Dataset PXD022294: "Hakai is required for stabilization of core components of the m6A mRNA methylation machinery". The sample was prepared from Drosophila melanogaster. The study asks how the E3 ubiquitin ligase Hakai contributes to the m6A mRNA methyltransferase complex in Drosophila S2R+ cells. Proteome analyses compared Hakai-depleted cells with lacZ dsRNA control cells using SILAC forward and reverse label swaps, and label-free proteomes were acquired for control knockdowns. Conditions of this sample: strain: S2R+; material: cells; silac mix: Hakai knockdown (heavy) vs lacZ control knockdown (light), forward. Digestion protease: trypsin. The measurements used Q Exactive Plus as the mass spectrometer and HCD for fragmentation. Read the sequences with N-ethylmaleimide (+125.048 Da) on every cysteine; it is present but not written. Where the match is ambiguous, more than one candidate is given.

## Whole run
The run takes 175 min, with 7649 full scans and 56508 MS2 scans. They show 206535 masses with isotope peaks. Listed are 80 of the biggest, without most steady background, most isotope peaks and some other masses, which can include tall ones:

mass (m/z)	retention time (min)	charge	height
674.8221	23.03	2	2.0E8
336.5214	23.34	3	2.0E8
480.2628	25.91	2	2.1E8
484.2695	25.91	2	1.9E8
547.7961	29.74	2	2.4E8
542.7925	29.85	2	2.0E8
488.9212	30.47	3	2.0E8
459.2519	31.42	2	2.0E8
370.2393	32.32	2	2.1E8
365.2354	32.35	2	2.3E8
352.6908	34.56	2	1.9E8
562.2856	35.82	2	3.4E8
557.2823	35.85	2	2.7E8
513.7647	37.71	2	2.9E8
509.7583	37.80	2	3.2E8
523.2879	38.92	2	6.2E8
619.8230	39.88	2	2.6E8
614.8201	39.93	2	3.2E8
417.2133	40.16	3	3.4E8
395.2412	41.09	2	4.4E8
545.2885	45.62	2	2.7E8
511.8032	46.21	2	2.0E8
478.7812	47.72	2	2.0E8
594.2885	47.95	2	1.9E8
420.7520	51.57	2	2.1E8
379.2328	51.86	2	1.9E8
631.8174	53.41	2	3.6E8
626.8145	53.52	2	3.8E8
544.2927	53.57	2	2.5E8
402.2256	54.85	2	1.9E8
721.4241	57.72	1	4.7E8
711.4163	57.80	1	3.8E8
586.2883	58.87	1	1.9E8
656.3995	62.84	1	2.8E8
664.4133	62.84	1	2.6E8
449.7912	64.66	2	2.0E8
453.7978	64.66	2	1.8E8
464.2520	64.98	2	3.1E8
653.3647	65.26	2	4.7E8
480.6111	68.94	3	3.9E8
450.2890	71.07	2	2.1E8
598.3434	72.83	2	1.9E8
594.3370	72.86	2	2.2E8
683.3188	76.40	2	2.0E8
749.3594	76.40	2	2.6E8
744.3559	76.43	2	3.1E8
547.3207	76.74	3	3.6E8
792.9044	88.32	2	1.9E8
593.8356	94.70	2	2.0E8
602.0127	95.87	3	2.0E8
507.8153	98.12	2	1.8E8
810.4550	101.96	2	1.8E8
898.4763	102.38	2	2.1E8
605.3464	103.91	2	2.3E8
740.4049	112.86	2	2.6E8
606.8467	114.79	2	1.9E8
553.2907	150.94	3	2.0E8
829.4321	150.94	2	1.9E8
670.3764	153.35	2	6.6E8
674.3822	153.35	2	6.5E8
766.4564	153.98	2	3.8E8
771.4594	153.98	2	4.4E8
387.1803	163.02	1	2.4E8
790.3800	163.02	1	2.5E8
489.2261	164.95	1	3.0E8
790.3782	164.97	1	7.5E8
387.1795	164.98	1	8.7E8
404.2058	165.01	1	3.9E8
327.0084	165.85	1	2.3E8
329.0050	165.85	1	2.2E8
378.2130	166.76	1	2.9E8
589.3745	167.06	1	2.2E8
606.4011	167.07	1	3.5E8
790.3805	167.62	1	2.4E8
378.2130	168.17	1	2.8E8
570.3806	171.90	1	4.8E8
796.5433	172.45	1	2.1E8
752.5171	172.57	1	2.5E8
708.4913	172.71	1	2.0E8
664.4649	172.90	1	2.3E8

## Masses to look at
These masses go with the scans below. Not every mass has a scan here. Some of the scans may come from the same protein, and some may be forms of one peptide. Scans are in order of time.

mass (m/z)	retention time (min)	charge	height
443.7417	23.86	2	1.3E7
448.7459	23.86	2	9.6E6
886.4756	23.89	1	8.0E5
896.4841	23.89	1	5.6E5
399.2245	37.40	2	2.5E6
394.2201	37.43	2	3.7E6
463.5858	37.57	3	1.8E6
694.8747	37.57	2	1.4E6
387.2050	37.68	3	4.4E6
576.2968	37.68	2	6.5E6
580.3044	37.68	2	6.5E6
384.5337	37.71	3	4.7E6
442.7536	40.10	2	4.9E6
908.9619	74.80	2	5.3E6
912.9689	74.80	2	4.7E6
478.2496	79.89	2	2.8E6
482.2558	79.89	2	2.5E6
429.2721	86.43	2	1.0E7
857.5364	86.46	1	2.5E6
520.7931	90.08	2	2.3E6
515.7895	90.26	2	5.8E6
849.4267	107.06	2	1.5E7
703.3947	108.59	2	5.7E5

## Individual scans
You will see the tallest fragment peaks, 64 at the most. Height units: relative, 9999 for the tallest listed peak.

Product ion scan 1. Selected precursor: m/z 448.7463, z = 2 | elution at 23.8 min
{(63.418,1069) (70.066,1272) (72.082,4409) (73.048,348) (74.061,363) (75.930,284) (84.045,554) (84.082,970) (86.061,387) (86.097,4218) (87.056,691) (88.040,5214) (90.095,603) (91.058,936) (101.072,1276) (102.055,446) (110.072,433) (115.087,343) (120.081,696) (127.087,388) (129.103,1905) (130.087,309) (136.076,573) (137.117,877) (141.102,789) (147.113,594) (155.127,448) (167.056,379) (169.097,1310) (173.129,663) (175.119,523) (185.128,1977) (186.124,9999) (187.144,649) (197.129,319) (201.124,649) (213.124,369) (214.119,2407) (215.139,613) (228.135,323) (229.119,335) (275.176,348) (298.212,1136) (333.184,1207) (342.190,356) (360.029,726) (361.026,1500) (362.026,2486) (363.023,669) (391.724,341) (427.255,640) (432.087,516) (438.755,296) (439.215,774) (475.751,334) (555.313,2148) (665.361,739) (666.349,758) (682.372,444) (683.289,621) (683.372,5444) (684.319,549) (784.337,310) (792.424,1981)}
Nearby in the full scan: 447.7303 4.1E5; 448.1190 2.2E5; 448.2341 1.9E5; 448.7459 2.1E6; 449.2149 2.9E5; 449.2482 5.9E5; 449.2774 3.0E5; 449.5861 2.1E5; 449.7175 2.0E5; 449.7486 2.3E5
Proposed sequence: NVQQELR(+10)
Certainty: very high, 99%
Explained peaks: 185.128 -> y1, 298.212 -> y2, 427.255 -> y3, 555.313 -> y4, 683.372 -> y5, 342.190 -> y5++, 391.724 -> y6++, 214.119 -> b2, 665.361 -> y5-H2O, 666.349 -> y5-NH3, 333.184 -> y5-H2O++, 87.056 -> a1, 186.124 -> a2, 228.135 -> internal VQ, 72.082 -> imm. V, 84.045 -> imm. E-H2O, 86.097 -> imm. L/I, 101.072 -> imm. Q, 102.055 -> imm. E

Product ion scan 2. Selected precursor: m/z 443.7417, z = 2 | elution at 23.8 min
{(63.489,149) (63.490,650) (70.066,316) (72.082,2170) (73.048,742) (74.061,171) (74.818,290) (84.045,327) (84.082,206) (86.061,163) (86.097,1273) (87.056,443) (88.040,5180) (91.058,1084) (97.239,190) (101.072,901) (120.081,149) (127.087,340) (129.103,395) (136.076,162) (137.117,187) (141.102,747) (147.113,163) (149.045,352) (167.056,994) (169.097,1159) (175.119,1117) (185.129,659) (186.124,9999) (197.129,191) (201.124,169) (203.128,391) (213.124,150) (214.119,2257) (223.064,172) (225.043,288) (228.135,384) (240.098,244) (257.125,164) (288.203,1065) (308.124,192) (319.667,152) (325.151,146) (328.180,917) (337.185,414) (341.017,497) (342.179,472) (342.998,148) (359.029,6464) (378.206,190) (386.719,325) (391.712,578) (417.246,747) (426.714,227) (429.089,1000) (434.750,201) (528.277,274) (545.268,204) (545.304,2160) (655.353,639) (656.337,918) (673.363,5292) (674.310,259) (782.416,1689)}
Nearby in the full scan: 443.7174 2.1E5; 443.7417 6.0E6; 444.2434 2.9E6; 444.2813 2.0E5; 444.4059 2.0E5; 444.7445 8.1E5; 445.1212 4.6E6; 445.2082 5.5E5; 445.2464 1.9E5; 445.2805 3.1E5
Against scan 1, the neutral mass is about 10.01 Da lighter. Recurring here: that scan's b2. Moved by the same mass: scan 1's y1 to 175.119, y2 to 288.203, y3 to 417.246, y4 to 545.304, y5 to 673.363.
Proposed sequence: NVQQELR
Certainty: very high, 98%
Explained peaks: 175.119 -> y1, 288.203 -> y2, 417.246 -> y3, 545.304 -> y4, 673.363 -> y5, 337.185 -> y5++, 386.719 -> y6++, 214.119 -> b2, 342.179 -> b3, 528.277 -> y4-NH3, 655.353 -> y5-H2O, 656.337 -> y5-NH3, 328.180 -> y5-H2O++, 378.206 -> y6-NH3++, 325.151 -> b3-NH3, 87.056 -> a1, 186.124 -> a2, 228.135 -> internal VQ, 257.125 -> internal QQ, 72.082 -> imm. V, 84.045 -> imm. E-H2O, 86.097 -> imm. L/I, 101.072 -> imm. Q

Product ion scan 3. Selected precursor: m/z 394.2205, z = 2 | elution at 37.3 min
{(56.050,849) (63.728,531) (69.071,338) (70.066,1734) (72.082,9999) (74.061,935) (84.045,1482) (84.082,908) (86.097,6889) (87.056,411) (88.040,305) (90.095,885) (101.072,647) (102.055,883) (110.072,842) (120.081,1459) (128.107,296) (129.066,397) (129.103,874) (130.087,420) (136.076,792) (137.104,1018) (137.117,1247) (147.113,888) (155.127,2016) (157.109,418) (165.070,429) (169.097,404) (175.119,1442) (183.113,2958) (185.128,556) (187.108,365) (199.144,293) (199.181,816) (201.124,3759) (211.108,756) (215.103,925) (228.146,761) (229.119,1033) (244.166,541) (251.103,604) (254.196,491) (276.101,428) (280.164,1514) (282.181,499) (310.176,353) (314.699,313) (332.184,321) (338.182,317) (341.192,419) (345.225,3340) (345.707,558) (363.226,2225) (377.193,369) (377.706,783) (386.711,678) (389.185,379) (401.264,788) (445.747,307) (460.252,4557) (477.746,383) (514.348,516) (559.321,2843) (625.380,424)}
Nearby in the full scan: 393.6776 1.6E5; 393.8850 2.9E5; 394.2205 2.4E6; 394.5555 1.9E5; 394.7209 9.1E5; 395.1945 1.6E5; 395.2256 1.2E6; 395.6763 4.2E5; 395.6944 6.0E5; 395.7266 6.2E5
Proposed sequence: EVVDGLR
Certainty: moderate, 80%
Explained peaks: 175.119 -> y1, 345.225 -> y3, 460.252 -> y4, 559.321 -> y5, 280.164 -> y5++, 229.119 -> b2, 157.109 -> y1-H2O, 211.108 -> b2-H2O, 310.176 -> b3-H2O, 102.055 -> a1, 201.124 -> a2, 187.108 -> internal VD-CO, 199.144 -> internal VV, 215.103 -> internal VD, 72.082 -> imm. V, 84.045 -> imm. E-H2O, 86.097 -> imm. L/I, 88.040 -> imm. D

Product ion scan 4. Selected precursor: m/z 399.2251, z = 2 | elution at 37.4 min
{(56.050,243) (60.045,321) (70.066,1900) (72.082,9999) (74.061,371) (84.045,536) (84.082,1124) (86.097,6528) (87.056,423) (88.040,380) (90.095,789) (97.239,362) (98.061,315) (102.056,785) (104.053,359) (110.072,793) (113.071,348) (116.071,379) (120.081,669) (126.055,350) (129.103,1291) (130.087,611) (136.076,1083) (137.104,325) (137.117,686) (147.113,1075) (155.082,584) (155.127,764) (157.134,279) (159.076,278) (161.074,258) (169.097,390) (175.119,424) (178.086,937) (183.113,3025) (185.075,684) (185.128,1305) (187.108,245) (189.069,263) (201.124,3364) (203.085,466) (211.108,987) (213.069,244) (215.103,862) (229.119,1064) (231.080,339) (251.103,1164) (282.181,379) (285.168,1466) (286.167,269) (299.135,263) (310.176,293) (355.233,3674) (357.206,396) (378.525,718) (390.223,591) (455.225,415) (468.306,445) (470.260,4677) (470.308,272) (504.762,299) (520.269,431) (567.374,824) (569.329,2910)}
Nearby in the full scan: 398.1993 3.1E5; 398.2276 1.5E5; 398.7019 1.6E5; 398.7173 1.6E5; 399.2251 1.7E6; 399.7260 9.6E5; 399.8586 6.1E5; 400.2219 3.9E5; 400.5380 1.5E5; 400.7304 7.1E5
Proposed sequence: EVVDGLR(+10)
Certainty: high, 90%
Explained peaks: 185.128 -> y1, 355.233 -> y3, 470.260 -> y4, 569.329 -> y5, 285.168 -> y5++, 229.119 -> b2, 211.108 -> b2-H2O, 310.176 -> b3-H2O, 102.056 -> a1, 201.124 -> a2, 390.223 -> p-H2O++, 187.108 -> internal VD-CO, 215.103 -> internal VD, 72.082 -> imm. V, 84.045 -> imm. E-H2O, 86.097 -> imm. L/I, 88.040 -> imm. D

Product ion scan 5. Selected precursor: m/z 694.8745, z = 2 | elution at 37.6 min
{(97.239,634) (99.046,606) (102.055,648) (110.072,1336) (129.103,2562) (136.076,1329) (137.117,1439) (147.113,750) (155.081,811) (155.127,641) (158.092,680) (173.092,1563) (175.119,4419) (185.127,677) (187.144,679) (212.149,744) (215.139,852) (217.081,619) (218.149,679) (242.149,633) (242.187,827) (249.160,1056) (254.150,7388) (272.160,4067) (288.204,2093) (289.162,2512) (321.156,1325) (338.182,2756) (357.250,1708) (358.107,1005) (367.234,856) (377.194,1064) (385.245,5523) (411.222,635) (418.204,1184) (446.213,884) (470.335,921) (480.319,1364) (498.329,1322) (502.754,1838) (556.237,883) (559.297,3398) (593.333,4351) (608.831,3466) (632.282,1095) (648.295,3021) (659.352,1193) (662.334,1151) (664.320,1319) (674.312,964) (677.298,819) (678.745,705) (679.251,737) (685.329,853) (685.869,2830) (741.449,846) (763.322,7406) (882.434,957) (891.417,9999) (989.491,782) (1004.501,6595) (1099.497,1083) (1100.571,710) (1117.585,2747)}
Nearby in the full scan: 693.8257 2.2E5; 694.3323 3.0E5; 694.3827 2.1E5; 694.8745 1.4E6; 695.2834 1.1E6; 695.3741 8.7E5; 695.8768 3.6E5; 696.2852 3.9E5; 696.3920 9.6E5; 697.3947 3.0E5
Proposed sequence: ATVLLKDTEENR
Certainty: very high, 99%
Explained peaks: 175.119 -> y1, 289.162 -> y2, 418.204 -> y3, 648.295 -> y5, 763.322 -> y6, 891.417 -> y7, 446.213 -> y7++, 1004.501 -> y8, 502.754 -> y8++, 1117.585 -> y9, 559.297 -> y9++, 608.831 -> y10++, 659.352 -> y11++, 173.092 -> b2, 272.160 -> b3, 385.245 -> b4, 498.329 -> b5, 741.449 -> b7, 158.092 -> y1-NH3, 155.081 -> b2-H2O, 254.150 -> b3-H2O, 367.234 -> b4-H2O, 480.319 -> b5-H2O, 357.250 -> a4, 470.335 -> a5, 685.869 -> p-H2O++, 217.081 -> internal DT, 242.187 -> internal LK, 102.055 -> imm. E

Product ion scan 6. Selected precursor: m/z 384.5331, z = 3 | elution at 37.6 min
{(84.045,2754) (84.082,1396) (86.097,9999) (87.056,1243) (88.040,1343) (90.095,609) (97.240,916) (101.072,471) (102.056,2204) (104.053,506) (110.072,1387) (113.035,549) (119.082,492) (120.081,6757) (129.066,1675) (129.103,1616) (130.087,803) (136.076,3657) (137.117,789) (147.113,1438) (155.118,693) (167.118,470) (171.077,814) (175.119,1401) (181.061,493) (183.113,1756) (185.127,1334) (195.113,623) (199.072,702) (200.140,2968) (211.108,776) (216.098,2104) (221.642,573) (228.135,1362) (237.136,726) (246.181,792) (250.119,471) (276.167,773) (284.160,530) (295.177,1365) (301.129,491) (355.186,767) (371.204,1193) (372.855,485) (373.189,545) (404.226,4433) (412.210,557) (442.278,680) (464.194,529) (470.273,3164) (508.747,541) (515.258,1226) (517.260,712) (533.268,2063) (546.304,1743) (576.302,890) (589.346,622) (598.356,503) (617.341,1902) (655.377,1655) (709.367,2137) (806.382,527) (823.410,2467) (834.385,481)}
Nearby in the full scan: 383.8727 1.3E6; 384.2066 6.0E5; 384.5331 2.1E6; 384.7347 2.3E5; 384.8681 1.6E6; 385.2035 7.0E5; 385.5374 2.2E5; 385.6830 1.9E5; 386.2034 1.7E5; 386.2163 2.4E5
Proposed sequence: TNINYYHVK
Certainty: very high, 99%
Explained peaks: 147.113 -> y1, 246.181 -> y2, 546.304 -> y4, 709.367 -> y5, 355.186 -> y5++, 823.410 -> y6, 412.210 -> y6++, 216.098 -> b2, 129.103 -> y1-H2O, 130.087 -> y1-NH3, 806.382 -> y6-NH3, 517.260 -> y8-NH3++, 199.072 -> b2-NH3, 464.194 -> internal YYH, 84.082 -> imm. K-NH3, 86.097 -> imm. L/I, 87.056 -> imm. N, 110.072 -> imm. H, 136.076 -> imm. Y
Likely also present: VRDVFEGATR/3 at m/z 383.87, with 175.119 -> y1, 276.167 -> y2, 371.204 -> b3, 404.226 -> y4, 470.273 -> b4, 533.268 -> y5, 617.341 -> b5

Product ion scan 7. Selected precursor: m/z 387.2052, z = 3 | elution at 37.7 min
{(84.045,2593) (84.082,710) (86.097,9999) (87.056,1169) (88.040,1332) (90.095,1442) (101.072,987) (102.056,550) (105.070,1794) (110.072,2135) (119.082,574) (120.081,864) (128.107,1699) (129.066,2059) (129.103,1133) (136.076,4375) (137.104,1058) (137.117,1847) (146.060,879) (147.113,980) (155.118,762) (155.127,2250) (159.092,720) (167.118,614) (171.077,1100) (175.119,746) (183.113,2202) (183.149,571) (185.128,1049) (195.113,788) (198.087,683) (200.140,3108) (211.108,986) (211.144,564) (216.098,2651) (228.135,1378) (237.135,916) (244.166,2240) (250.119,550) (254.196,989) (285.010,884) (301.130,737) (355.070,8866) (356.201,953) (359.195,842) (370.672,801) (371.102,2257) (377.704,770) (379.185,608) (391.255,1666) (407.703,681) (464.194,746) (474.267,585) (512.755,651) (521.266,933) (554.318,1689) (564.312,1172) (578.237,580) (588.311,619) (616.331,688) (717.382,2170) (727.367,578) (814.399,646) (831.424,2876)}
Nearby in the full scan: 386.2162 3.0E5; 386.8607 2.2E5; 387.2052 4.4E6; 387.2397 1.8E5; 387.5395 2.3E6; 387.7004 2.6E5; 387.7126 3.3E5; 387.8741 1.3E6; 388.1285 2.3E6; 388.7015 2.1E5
Against scan 6, the neutral mass is about 8.02 Da heavier. The peaks in common include that scan's b2. Moved by the same mass, divided by the ion's charge: that scan's y1 to 155.127, y2 to 254.196, y4 to 554.318, y5 to 717.382, y5++ to 359.195.
Proposed sequence: TNINYYHVK(+8)
Certainty: very high, 99%
Explained peaks: 155.127 -> y1, 254.196 -> y2, 391.255 -> y3, 554.318 -> y4, 717.382 -> y5, 359.195 -> y5++, 831.424 -> y6, 216.098 -> b2, 137.117 -> y1-H2O, 814.399 -> y6-NH3, 407.703 -> y6-NH3++, 521.266 -> y8-NH3++, 198.087 -> b2-H2O, 464.194 -> internal YYH, 578.237 -> internal NYYH, 86.097 -> imm. L/I, 87.056 -> imm. N, 110.072 -> imm. H, 136.076 -> imm. Y

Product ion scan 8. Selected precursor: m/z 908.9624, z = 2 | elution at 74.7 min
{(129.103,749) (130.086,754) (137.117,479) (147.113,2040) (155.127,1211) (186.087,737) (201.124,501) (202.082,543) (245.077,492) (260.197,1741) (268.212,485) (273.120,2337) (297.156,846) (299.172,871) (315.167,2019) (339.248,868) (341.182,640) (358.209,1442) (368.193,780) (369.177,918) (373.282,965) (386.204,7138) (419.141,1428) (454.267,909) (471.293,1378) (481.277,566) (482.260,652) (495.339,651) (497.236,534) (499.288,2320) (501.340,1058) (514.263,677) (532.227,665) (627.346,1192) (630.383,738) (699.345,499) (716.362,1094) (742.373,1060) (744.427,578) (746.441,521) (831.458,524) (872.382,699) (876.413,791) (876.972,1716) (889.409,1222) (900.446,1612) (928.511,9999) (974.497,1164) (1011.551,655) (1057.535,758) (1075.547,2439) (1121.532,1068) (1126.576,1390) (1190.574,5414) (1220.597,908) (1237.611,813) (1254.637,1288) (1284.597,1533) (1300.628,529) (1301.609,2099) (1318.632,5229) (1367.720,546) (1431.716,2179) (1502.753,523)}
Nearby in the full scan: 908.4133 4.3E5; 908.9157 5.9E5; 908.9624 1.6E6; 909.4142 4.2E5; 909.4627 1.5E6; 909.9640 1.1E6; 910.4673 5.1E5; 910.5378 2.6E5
Proposed sequence: ISNALQDM(ox)PSNEQLIK
Certainty: very high, 99%
Explained peaks: 147.113 -> y1, 260.197 -> y2, 373.282 -> y3, 501.340 -> y4, 630.383 -> y5, 744.427 -> y6, 831.458 -> y7, 928.511 -> y8, 1075.547 -> y9, 1190.574 -> y10, 1318.632 -> y11, 1431.716 -> y12, 716.362 -> y12++, 1502.753 -> y13, 201.124 -> b2, 315.167 -> b3, 386.204 -> b4, 499.288 -> b5, 627.346 -> b6, 742.373 -> b7, 889.409 -> b8, 129.103 -> y1-H2O, 130.086 -> y1-NH3, 1011.551 -> y9-CH4SO, 1057.535 -> y9-H2O, 1126.576 -> y10-CH4SO, 1254.637 -> y11-CH4SO, 1300.628 -> y11-H2O, 1301.609 -> y11-NH3, 1367.720 -> y12-CH4SO, 297.156 -> b3-H2O, 368.193 -> b4-H2O, 369.177 -> b4-NH3, 481.277 -> b5-H2O, 482.260 -> b5-NH3, 872.382 -> b8-NH3, 358.209 -> a4, 471.293 -> a5, 900.446 -> p-NH3++, 186.087 -> internal NA, 202.082 -> internal SN, 273.120 -> internal SNA, 299.172 -> internal NAL

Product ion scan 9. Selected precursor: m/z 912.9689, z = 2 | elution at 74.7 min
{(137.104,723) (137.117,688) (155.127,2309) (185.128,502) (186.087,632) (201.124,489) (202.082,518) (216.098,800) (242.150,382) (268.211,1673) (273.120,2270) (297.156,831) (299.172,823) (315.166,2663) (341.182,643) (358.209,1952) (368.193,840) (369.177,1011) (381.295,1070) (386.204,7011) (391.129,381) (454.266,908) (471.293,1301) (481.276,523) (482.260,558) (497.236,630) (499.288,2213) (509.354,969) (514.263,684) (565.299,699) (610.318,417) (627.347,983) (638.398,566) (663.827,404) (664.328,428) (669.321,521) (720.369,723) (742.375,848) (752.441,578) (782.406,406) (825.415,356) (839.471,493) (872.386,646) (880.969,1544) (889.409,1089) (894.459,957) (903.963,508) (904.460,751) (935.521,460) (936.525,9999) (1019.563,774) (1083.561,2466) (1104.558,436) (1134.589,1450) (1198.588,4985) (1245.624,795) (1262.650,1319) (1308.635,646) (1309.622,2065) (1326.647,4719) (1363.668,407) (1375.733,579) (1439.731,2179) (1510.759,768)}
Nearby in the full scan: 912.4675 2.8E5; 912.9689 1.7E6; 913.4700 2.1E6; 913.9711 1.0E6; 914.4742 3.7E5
Compared with scan 8, the neutral mass is about 8.01 Da heavier. Recurring here: that scan's b2, b3, b4, b5, b6, b7 and b8. Shifted by that mass: that scan's y1 to 155.127, y2 to 268.211, y3 to 381.295, y4 to 509.354, y5 to 638.398.
Proposed sequence: ISNALQDM(ox)PSNEQLIK(+8)
Certainty: very high, 99%
Explained peaks: 155.127 -> y1, 268.211 -> y2, 381.295 -> y3, 509.354 -> y4, 638.398 -> y5, 752.441 -> y6, 839.471 -> y7, 936.525 -> y8, 1083.561 -> y9, 1198.588 -> y10, 1326.647 -> y11, 663.827 -> y11++, 1439.731 -> y12, 720.369 -> y12++, 1510.759 -> y13, 201.124 -> b2, 315.166 -> b3, 386.204 -> b4, 499.288 -> b5, 627.347 -> b6, 742.375 -> b7, 889.409 -> b8, 137.117 -> y1-H2O, 1019.563 -> y9-CH4SO, 1134.589 -> y10-CH4SO, 1262.650 -> y11-CH4SO, 1308.635 -> y11-H2O, 1309.622 -> y11-NH3, 1375.733 -> y12-CH4SO, 297.156 -> b3-H2O, 368.193 -> b4-H2O, 369.177 -> b4-NH3, 481.276 -> b5-H2O, 482.260 -> b5-NH3, 610.318 -> b6-NH3, 825.415 -> b8-CH4SO, 872.386 -> b8-NH3, 358.209 -> a4, 471.293 -> a5, 880.969 -> p-CH4SO++, 903.963 -> p-H2O++, 904.460 -> p-NH3++, 185.128 -> internal AL, 186.087 -> internal NA, 202.082 -> internal SN, 242.150 -> internal LQ, 273.120 -> internal SNA, 299.172 -> internal NAL, 391.129 -> internal QDM(ox), 669.321 -> internal PSNEQL, 664.328 -> y11++ 13C

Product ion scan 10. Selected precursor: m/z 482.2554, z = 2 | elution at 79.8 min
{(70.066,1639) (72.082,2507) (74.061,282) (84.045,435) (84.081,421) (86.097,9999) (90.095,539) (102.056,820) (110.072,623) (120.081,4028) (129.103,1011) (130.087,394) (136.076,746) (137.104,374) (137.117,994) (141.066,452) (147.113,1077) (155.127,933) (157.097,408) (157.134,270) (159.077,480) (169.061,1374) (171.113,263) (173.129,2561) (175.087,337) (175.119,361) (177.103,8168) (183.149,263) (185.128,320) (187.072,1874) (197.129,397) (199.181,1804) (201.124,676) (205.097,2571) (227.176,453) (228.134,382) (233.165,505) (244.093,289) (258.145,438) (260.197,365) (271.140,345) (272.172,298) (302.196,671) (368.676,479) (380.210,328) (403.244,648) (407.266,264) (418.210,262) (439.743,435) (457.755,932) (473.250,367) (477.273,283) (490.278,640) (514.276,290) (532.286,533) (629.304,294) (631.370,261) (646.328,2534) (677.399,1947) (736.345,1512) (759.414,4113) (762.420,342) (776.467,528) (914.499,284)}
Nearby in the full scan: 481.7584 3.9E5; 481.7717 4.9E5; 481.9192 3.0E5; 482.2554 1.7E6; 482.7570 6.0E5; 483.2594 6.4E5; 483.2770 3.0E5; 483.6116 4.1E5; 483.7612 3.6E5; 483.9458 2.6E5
Proposed sequence: GFLNETFK(+8)
Certainty: very high, 99%
Explained peaks: 155.127 -> y1, 302.196 -> y2, 403.244 -> y3, 532.286 -> y4, 646.328 -> y5, 759.414 -> y6, 380.210 -> y6++, 205.097 -> b2, 137.117 -> y1-H2O, 514.276 -> y4-H2O, 629.304 -> y5-NH3, 177.103 -> a2, 473.250 -> p-H2O++, 228.134 -> internal LN, 244.093 -> internal NE, 74.061 -> imm. T, 84.045 -> imm. E-H2O, 86.097 -> imm. L/I, 102.056 -> imm. E, 120.081 -> imm. F

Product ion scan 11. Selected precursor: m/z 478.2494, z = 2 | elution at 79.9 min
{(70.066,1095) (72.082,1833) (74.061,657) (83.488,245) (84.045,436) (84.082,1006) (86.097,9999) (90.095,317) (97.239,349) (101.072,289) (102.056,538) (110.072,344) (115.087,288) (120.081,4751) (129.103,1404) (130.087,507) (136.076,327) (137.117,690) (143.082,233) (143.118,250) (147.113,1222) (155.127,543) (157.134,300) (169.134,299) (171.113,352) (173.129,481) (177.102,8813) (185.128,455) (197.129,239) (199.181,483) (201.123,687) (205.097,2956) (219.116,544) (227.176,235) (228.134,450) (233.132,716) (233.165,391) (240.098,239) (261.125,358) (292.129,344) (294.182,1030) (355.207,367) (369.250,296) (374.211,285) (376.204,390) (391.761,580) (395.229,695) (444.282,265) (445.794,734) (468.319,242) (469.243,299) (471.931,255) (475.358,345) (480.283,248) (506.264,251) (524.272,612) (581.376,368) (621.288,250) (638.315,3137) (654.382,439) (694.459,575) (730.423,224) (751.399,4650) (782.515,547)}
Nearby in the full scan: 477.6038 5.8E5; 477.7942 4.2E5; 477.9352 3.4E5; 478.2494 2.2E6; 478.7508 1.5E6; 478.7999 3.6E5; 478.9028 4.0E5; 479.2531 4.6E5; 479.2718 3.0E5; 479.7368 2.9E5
Compared with scan 10, this peptide measures about 8.01 Da lighter. Recurring here: scan 10's b2. Moved by the same mass: that scan's y1 to 147.113, y2 to 294.182, y3 to 395.229, y4 to 524.272, y5 to 638.315.
Proposed sequence: GFLNETFK
Certainty: very high, 99%
Explained peaks: 147.113 -> y1, 294.182 -> y2, 395.229 -> y3, 524.272 -> y4, 638.315 -> y5, 751.399 -> y6, 376.204 -> y6++, 205.097 -> b2, 129.103 -> y1-H2O, 130.087 -> y1-NH3, 506.264 -> y4-H2O, 621.288 -> y5-NH3, 177.102 -> a2, 469.243 -> p-H2O++, 228.134 -> internal LN, 74.061 -> imm. T, 84.045 -> imm. E-H2O, 84.082 -> imm. K-NH3, 86.097 -> imm. L/I, 102.056 -> imm. E, 120.081 -> imm. F

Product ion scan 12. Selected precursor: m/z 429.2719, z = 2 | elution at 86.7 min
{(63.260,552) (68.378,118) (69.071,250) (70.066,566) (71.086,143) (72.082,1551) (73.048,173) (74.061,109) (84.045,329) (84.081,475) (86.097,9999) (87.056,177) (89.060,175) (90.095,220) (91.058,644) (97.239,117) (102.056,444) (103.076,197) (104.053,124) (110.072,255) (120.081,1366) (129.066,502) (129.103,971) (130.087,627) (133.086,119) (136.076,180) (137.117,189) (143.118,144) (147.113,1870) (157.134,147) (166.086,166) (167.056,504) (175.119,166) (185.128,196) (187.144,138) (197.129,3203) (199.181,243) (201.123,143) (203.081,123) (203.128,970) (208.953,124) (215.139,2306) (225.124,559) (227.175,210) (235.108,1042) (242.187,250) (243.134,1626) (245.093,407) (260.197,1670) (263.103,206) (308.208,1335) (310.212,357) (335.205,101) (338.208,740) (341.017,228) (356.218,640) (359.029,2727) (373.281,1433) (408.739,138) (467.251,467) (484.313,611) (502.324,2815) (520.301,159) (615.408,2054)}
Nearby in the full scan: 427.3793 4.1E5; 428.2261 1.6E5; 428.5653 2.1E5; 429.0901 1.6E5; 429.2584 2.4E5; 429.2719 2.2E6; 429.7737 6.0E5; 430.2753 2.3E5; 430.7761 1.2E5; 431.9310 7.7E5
Proposed sequence: EIIEILK
Certainty: very high, 98%
Explained peaks: 147.113 -> y1, 260.197 -> y2, 373.281 -> y3, 502.324 -> y4, 615.408 -> y5, 308.208 -> y5++, 243.134 -> b2, 356.218 -> b3, 129.103 -> y1-H2O, 130.087 -> y1-NH3, 242.187 -> y2-H2O, 484.313 -> y4-H2O, 225.124 -> b2-H2O, 338.208 -> b3-H2O, 467.251 -> b4-H2O, 102.056 -> a1, 215.139 -> a2, 199.181 -> internal II-CO, 227.175 -> internal II, 84.045 -> imm. E-H2O, 84.081 -> imm. K-NH3, 86.097 -> imm. L/I

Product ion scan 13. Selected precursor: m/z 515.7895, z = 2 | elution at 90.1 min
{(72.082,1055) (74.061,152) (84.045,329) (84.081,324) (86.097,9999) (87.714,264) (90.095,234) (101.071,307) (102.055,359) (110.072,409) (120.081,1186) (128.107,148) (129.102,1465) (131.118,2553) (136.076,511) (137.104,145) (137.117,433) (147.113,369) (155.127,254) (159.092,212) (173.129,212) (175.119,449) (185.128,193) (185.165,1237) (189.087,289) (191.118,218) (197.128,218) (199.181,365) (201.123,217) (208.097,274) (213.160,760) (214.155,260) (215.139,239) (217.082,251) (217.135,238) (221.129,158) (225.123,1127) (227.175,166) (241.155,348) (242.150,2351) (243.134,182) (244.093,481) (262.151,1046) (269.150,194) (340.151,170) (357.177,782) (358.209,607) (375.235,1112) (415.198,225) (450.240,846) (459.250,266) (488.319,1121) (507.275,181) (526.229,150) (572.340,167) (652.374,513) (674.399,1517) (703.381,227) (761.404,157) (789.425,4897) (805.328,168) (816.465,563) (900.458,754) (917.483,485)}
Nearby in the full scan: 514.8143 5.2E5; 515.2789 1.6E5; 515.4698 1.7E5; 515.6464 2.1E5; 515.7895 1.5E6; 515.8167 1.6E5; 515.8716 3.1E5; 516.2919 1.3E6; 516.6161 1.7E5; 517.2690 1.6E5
Proposed sequence: LQDWLISR
Certainty: very high, 99%
Explained peaks: 175.119 -> y1, 262.151 -> y2, 375.235 -> y3, 488.319 -> y4, 674.399 -> y5, 789.425 -> y6, 917.483 -> y7, 459.250 -> y7++, 242.150 -> b2, 357.177 -> b3, 358.209 -> y3-NH3, 900.458 -> y7-NH3, 450.240 -> y7-H2O++, 225.123 -> b2-NH3, 340.151 -> b3-NH3, 526.229 -> b4-NH3, 214.155 -> a2, 507.275 -> p-NH3++, 173.129 -> internal IS-CO, 199.181 -> internal LI-CO, 201.123 -> internal IS, 227.175 -> internal LI, 244.093 -> internal QD, 415.198 -> internal DWL, 84.045 -> imm. Q-NH3, 86.097 -> imm. L/I, 101.071 -> imm. Q, 159.092 -> imm. W

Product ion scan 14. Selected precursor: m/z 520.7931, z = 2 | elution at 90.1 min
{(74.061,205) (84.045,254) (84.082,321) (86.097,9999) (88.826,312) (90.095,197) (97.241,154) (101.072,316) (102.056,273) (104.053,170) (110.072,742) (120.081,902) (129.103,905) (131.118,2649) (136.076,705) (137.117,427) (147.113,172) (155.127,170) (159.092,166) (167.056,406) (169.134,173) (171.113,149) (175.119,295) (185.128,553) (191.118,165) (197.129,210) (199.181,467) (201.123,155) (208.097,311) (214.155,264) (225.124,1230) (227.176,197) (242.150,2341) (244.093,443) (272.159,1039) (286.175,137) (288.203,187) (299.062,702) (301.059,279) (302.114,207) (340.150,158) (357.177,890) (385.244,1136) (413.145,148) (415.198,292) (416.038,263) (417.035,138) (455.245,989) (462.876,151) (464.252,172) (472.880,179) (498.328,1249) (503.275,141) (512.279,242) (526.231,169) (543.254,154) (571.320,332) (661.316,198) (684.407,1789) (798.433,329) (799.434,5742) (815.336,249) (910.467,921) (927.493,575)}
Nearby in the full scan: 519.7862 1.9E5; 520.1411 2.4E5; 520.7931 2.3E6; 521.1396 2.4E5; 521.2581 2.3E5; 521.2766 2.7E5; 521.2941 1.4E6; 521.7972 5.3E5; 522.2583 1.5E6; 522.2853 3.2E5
Relative to scan 13, the neutral mass is about 10.01 Da heavier. The peaks in common include that scan's b2 and b3. Shifted by that mass: scan 13's y1 to 185.128, y2 to 272.159, y3 to 385.244, y4 to 498.328, y5 to 684.407.
Proposed sequence: LQDWLISR(+10)
Certainty: very high, 99%
Explained peaks: 185.128 -> y1, 272.159 -> y2, 385.244 -> y3, 498.328 -> y4, 684.407 -> y5, 799.434 -> y6, 927.493 -> y7, 464.252 -> y7++, 242.150 -> b2, 357.177 -> b3, 543.254 -> b4, 910.467 -> y7-NH3, 455.245 -> y7-H2O++, 225.124 -> b2-NH3, 340.150 -> b3-NH3, 526.231 -> b4-NH3, 214.155 -> a2, 512.279 -> p-NH3++, 199.181 -> internal LI-CO, 201.123 -> internal IS, 227.176 -> internal LI, 244.093 -> internal QD, 302.114 -> internal DW, 415.198 -> internal DWL, 84.045 -> imm. Q-NH3, 86.097 -> imm. L/I, 101.072 -> imm. Q, 159.092 -> imm. W

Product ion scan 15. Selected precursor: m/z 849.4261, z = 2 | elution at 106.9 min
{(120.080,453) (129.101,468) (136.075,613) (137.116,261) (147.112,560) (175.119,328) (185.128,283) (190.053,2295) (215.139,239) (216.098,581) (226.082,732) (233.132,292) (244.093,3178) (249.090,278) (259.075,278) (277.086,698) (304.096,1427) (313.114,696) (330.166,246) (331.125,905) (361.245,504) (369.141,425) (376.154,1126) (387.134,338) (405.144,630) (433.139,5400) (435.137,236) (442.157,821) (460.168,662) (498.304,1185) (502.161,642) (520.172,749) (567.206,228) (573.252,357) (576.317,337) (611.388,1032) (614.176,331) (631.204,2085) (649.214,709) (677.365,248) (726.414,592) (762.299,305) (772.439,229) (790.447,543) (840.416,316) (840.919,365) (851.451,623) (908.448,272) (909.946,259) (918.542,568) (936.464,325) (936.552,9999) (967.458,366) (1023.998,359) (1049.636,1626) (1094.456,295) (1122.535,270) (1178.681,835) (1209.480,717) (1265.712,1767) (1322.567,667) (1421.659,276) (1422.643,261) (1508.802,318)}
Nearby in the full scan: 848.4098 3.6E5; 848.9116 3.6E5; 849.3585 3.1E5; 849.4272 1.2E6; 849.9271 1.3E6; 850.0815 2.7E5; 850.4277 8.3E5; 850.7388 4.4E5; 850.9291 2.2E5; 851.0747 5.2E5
Proposed sequence: (ac)-M(ox)NESEIPIDIHTLK
Certainty: very high, 99%
Explained peaks: 147.112 -> y1, 361.245 -> y3, 498.304 -> y4, 611.388 -> y5, 726.414 -> y6, 936.552 -> y8, 1049.636 -> y9, 1178.681 -> y10, 1265.712 -> y11, 1508.802 -> y13, 190.053 -> b1, 304.096 -> b2, 433.139 -> b3, 520.172 -> b4, 649.214 -> b5, 762.299 -> b6, 129.101 -> y1-H2O, 918.542 -> y8-H2O, 369.141 -> b3-CH4SO, 502.161 -> b4-H2O, 631.204 -> b5-H2O, 405.144 -> a3, 840.416 -> p-H2O++, 840.919 -> p-NH3++, 215.139 -> internal TL, 216.098 -> internal NE-CO, 226.082 -> internal NE-H2O, 244.093 -> internal NE, 313.114 -> internal NES-H2O, 330.166 -> internal SEI, 331.125 -> internal NES, 460.168 -> internal NESE, 576.317 -> internal PIDIH, 677.365 -> internal PIDIHT

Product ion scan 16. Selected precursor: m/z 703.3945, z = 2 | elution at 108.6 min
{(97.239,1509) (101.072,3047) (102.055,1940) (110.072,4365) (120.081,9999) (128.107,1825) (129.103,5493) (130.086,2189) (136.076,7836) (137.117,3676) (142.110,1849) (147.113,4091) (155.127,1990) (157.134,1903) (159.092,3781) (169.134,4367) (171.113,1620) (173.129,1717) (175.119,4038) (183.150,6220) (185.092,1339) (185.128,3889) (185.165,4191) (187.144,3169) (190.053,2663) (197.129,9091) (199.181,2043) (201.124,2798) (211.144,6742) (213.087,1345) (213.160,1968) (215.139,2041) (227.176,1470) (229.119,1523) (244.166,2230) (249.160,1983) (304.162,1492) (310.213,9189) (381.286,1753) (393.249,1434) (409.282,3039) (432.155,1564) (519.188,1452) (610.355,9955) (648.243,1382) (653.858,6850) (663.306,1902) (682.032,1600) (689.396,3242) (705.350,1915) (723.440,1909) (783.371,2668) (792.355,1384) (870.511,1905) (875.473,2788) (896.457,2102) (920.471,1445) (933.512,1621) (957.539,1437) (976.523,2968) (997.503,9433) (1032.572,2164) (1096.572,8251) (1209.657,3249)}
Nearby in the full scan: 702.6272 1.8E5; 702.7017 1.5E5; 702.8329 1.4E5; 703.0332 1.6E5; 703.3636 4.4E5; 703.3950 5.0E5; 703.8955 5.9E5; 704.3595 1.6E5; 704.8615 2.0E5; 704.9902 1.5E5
Proposed sequence: VPIVTIM(ox)ENFVK
Certainty: very high, 99%
Explained peaks: 147.113 -> y1, 393.249 -> y3, 783.371 -> y6, 896.457 -> y7, 997.503 -> y8, 1096.572 -> y9, 1209.657 -> y10, 653.858 -> y11++, 197.129 -> b2, 310.213 -> b3, 409.282 -> b4, 129.103 -> y1-H2O, 130.086 -> y1-NH3, 1032.572 -> y9-CH4SO, 169.134 -> a2, 381.286 -> a4, 102.055 -> imm. E, 120.081 -> imm. F

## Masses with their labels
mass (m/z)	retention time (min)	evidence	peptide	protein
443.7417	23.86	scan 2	NVQQELR	CG30291
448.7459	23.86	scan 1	NVQQELR(+10)	CG30291
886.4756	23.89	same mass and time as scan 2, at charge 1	NVQQELR	CG30291
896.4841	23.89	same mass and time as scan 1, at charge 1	NVQQELR(+10)	CG30291
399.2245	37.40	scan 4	EVVDGLR(+10)	msl-3
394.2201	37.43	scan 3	EVVDGLR (uncertain)	msl-3, if the peptide is right
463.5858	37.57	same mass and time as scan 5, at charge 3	ATVLLKDTEENR	msl-3
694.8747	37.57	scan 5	ATVLLKDTEENR	msl-3
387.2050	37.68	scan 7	TNINYYHVK(+8)	CG30291
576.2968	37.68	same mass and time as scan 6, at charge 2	TNINYYHVK	CG30291
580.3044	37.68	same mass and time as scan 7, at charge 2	TNINYYHVK(+8)	CG30291
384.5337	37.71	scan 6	TNINYYHVK	CG30291
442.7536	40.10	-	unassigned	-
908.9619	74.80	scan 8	ISNALQDM(ox)PSNEQLIK	CG30291
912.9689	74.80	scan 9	ISNALQDM(ox)PSNEQLIK(+8)	CG30291
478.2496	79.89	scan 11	GFLNETFK	msl-3
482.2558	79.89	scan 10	GFLNETFK(+8)	msl-3
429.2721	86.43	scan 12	EIIEILK	CG30291
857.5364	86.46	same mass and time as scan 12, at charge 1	EIIEILK	CG30291
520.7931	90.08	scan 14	LQDWLISR(+10)	CG30291
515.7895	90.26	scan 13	LQDWLISR	CG30291
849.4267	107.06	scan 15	(ac)-M(ox)NESEIPIDIHTLK	CG30291
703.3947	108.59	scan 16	VPIVTIM(ox)ENFVK	msl-3

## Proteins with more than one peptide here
- Scans 1, 2, 6, 7, 8, 9, 12, 13, 14 and 15: 6 peptides of CDK5RAP3 protein homolog (CG30291, Q95SK3). These scans cover residues 1-22, 28-34, 40-55 and 60-75 of its 509 residues.
- Scans 4, 5, 10, 11 and 16: 4 peptides of Protein male-specific lethal-3 (msl-3, P50536). These scans cover residues 69-80, 232-243, 286-292 and 413-420 of its 512 residues. Scan 3 may belong here too.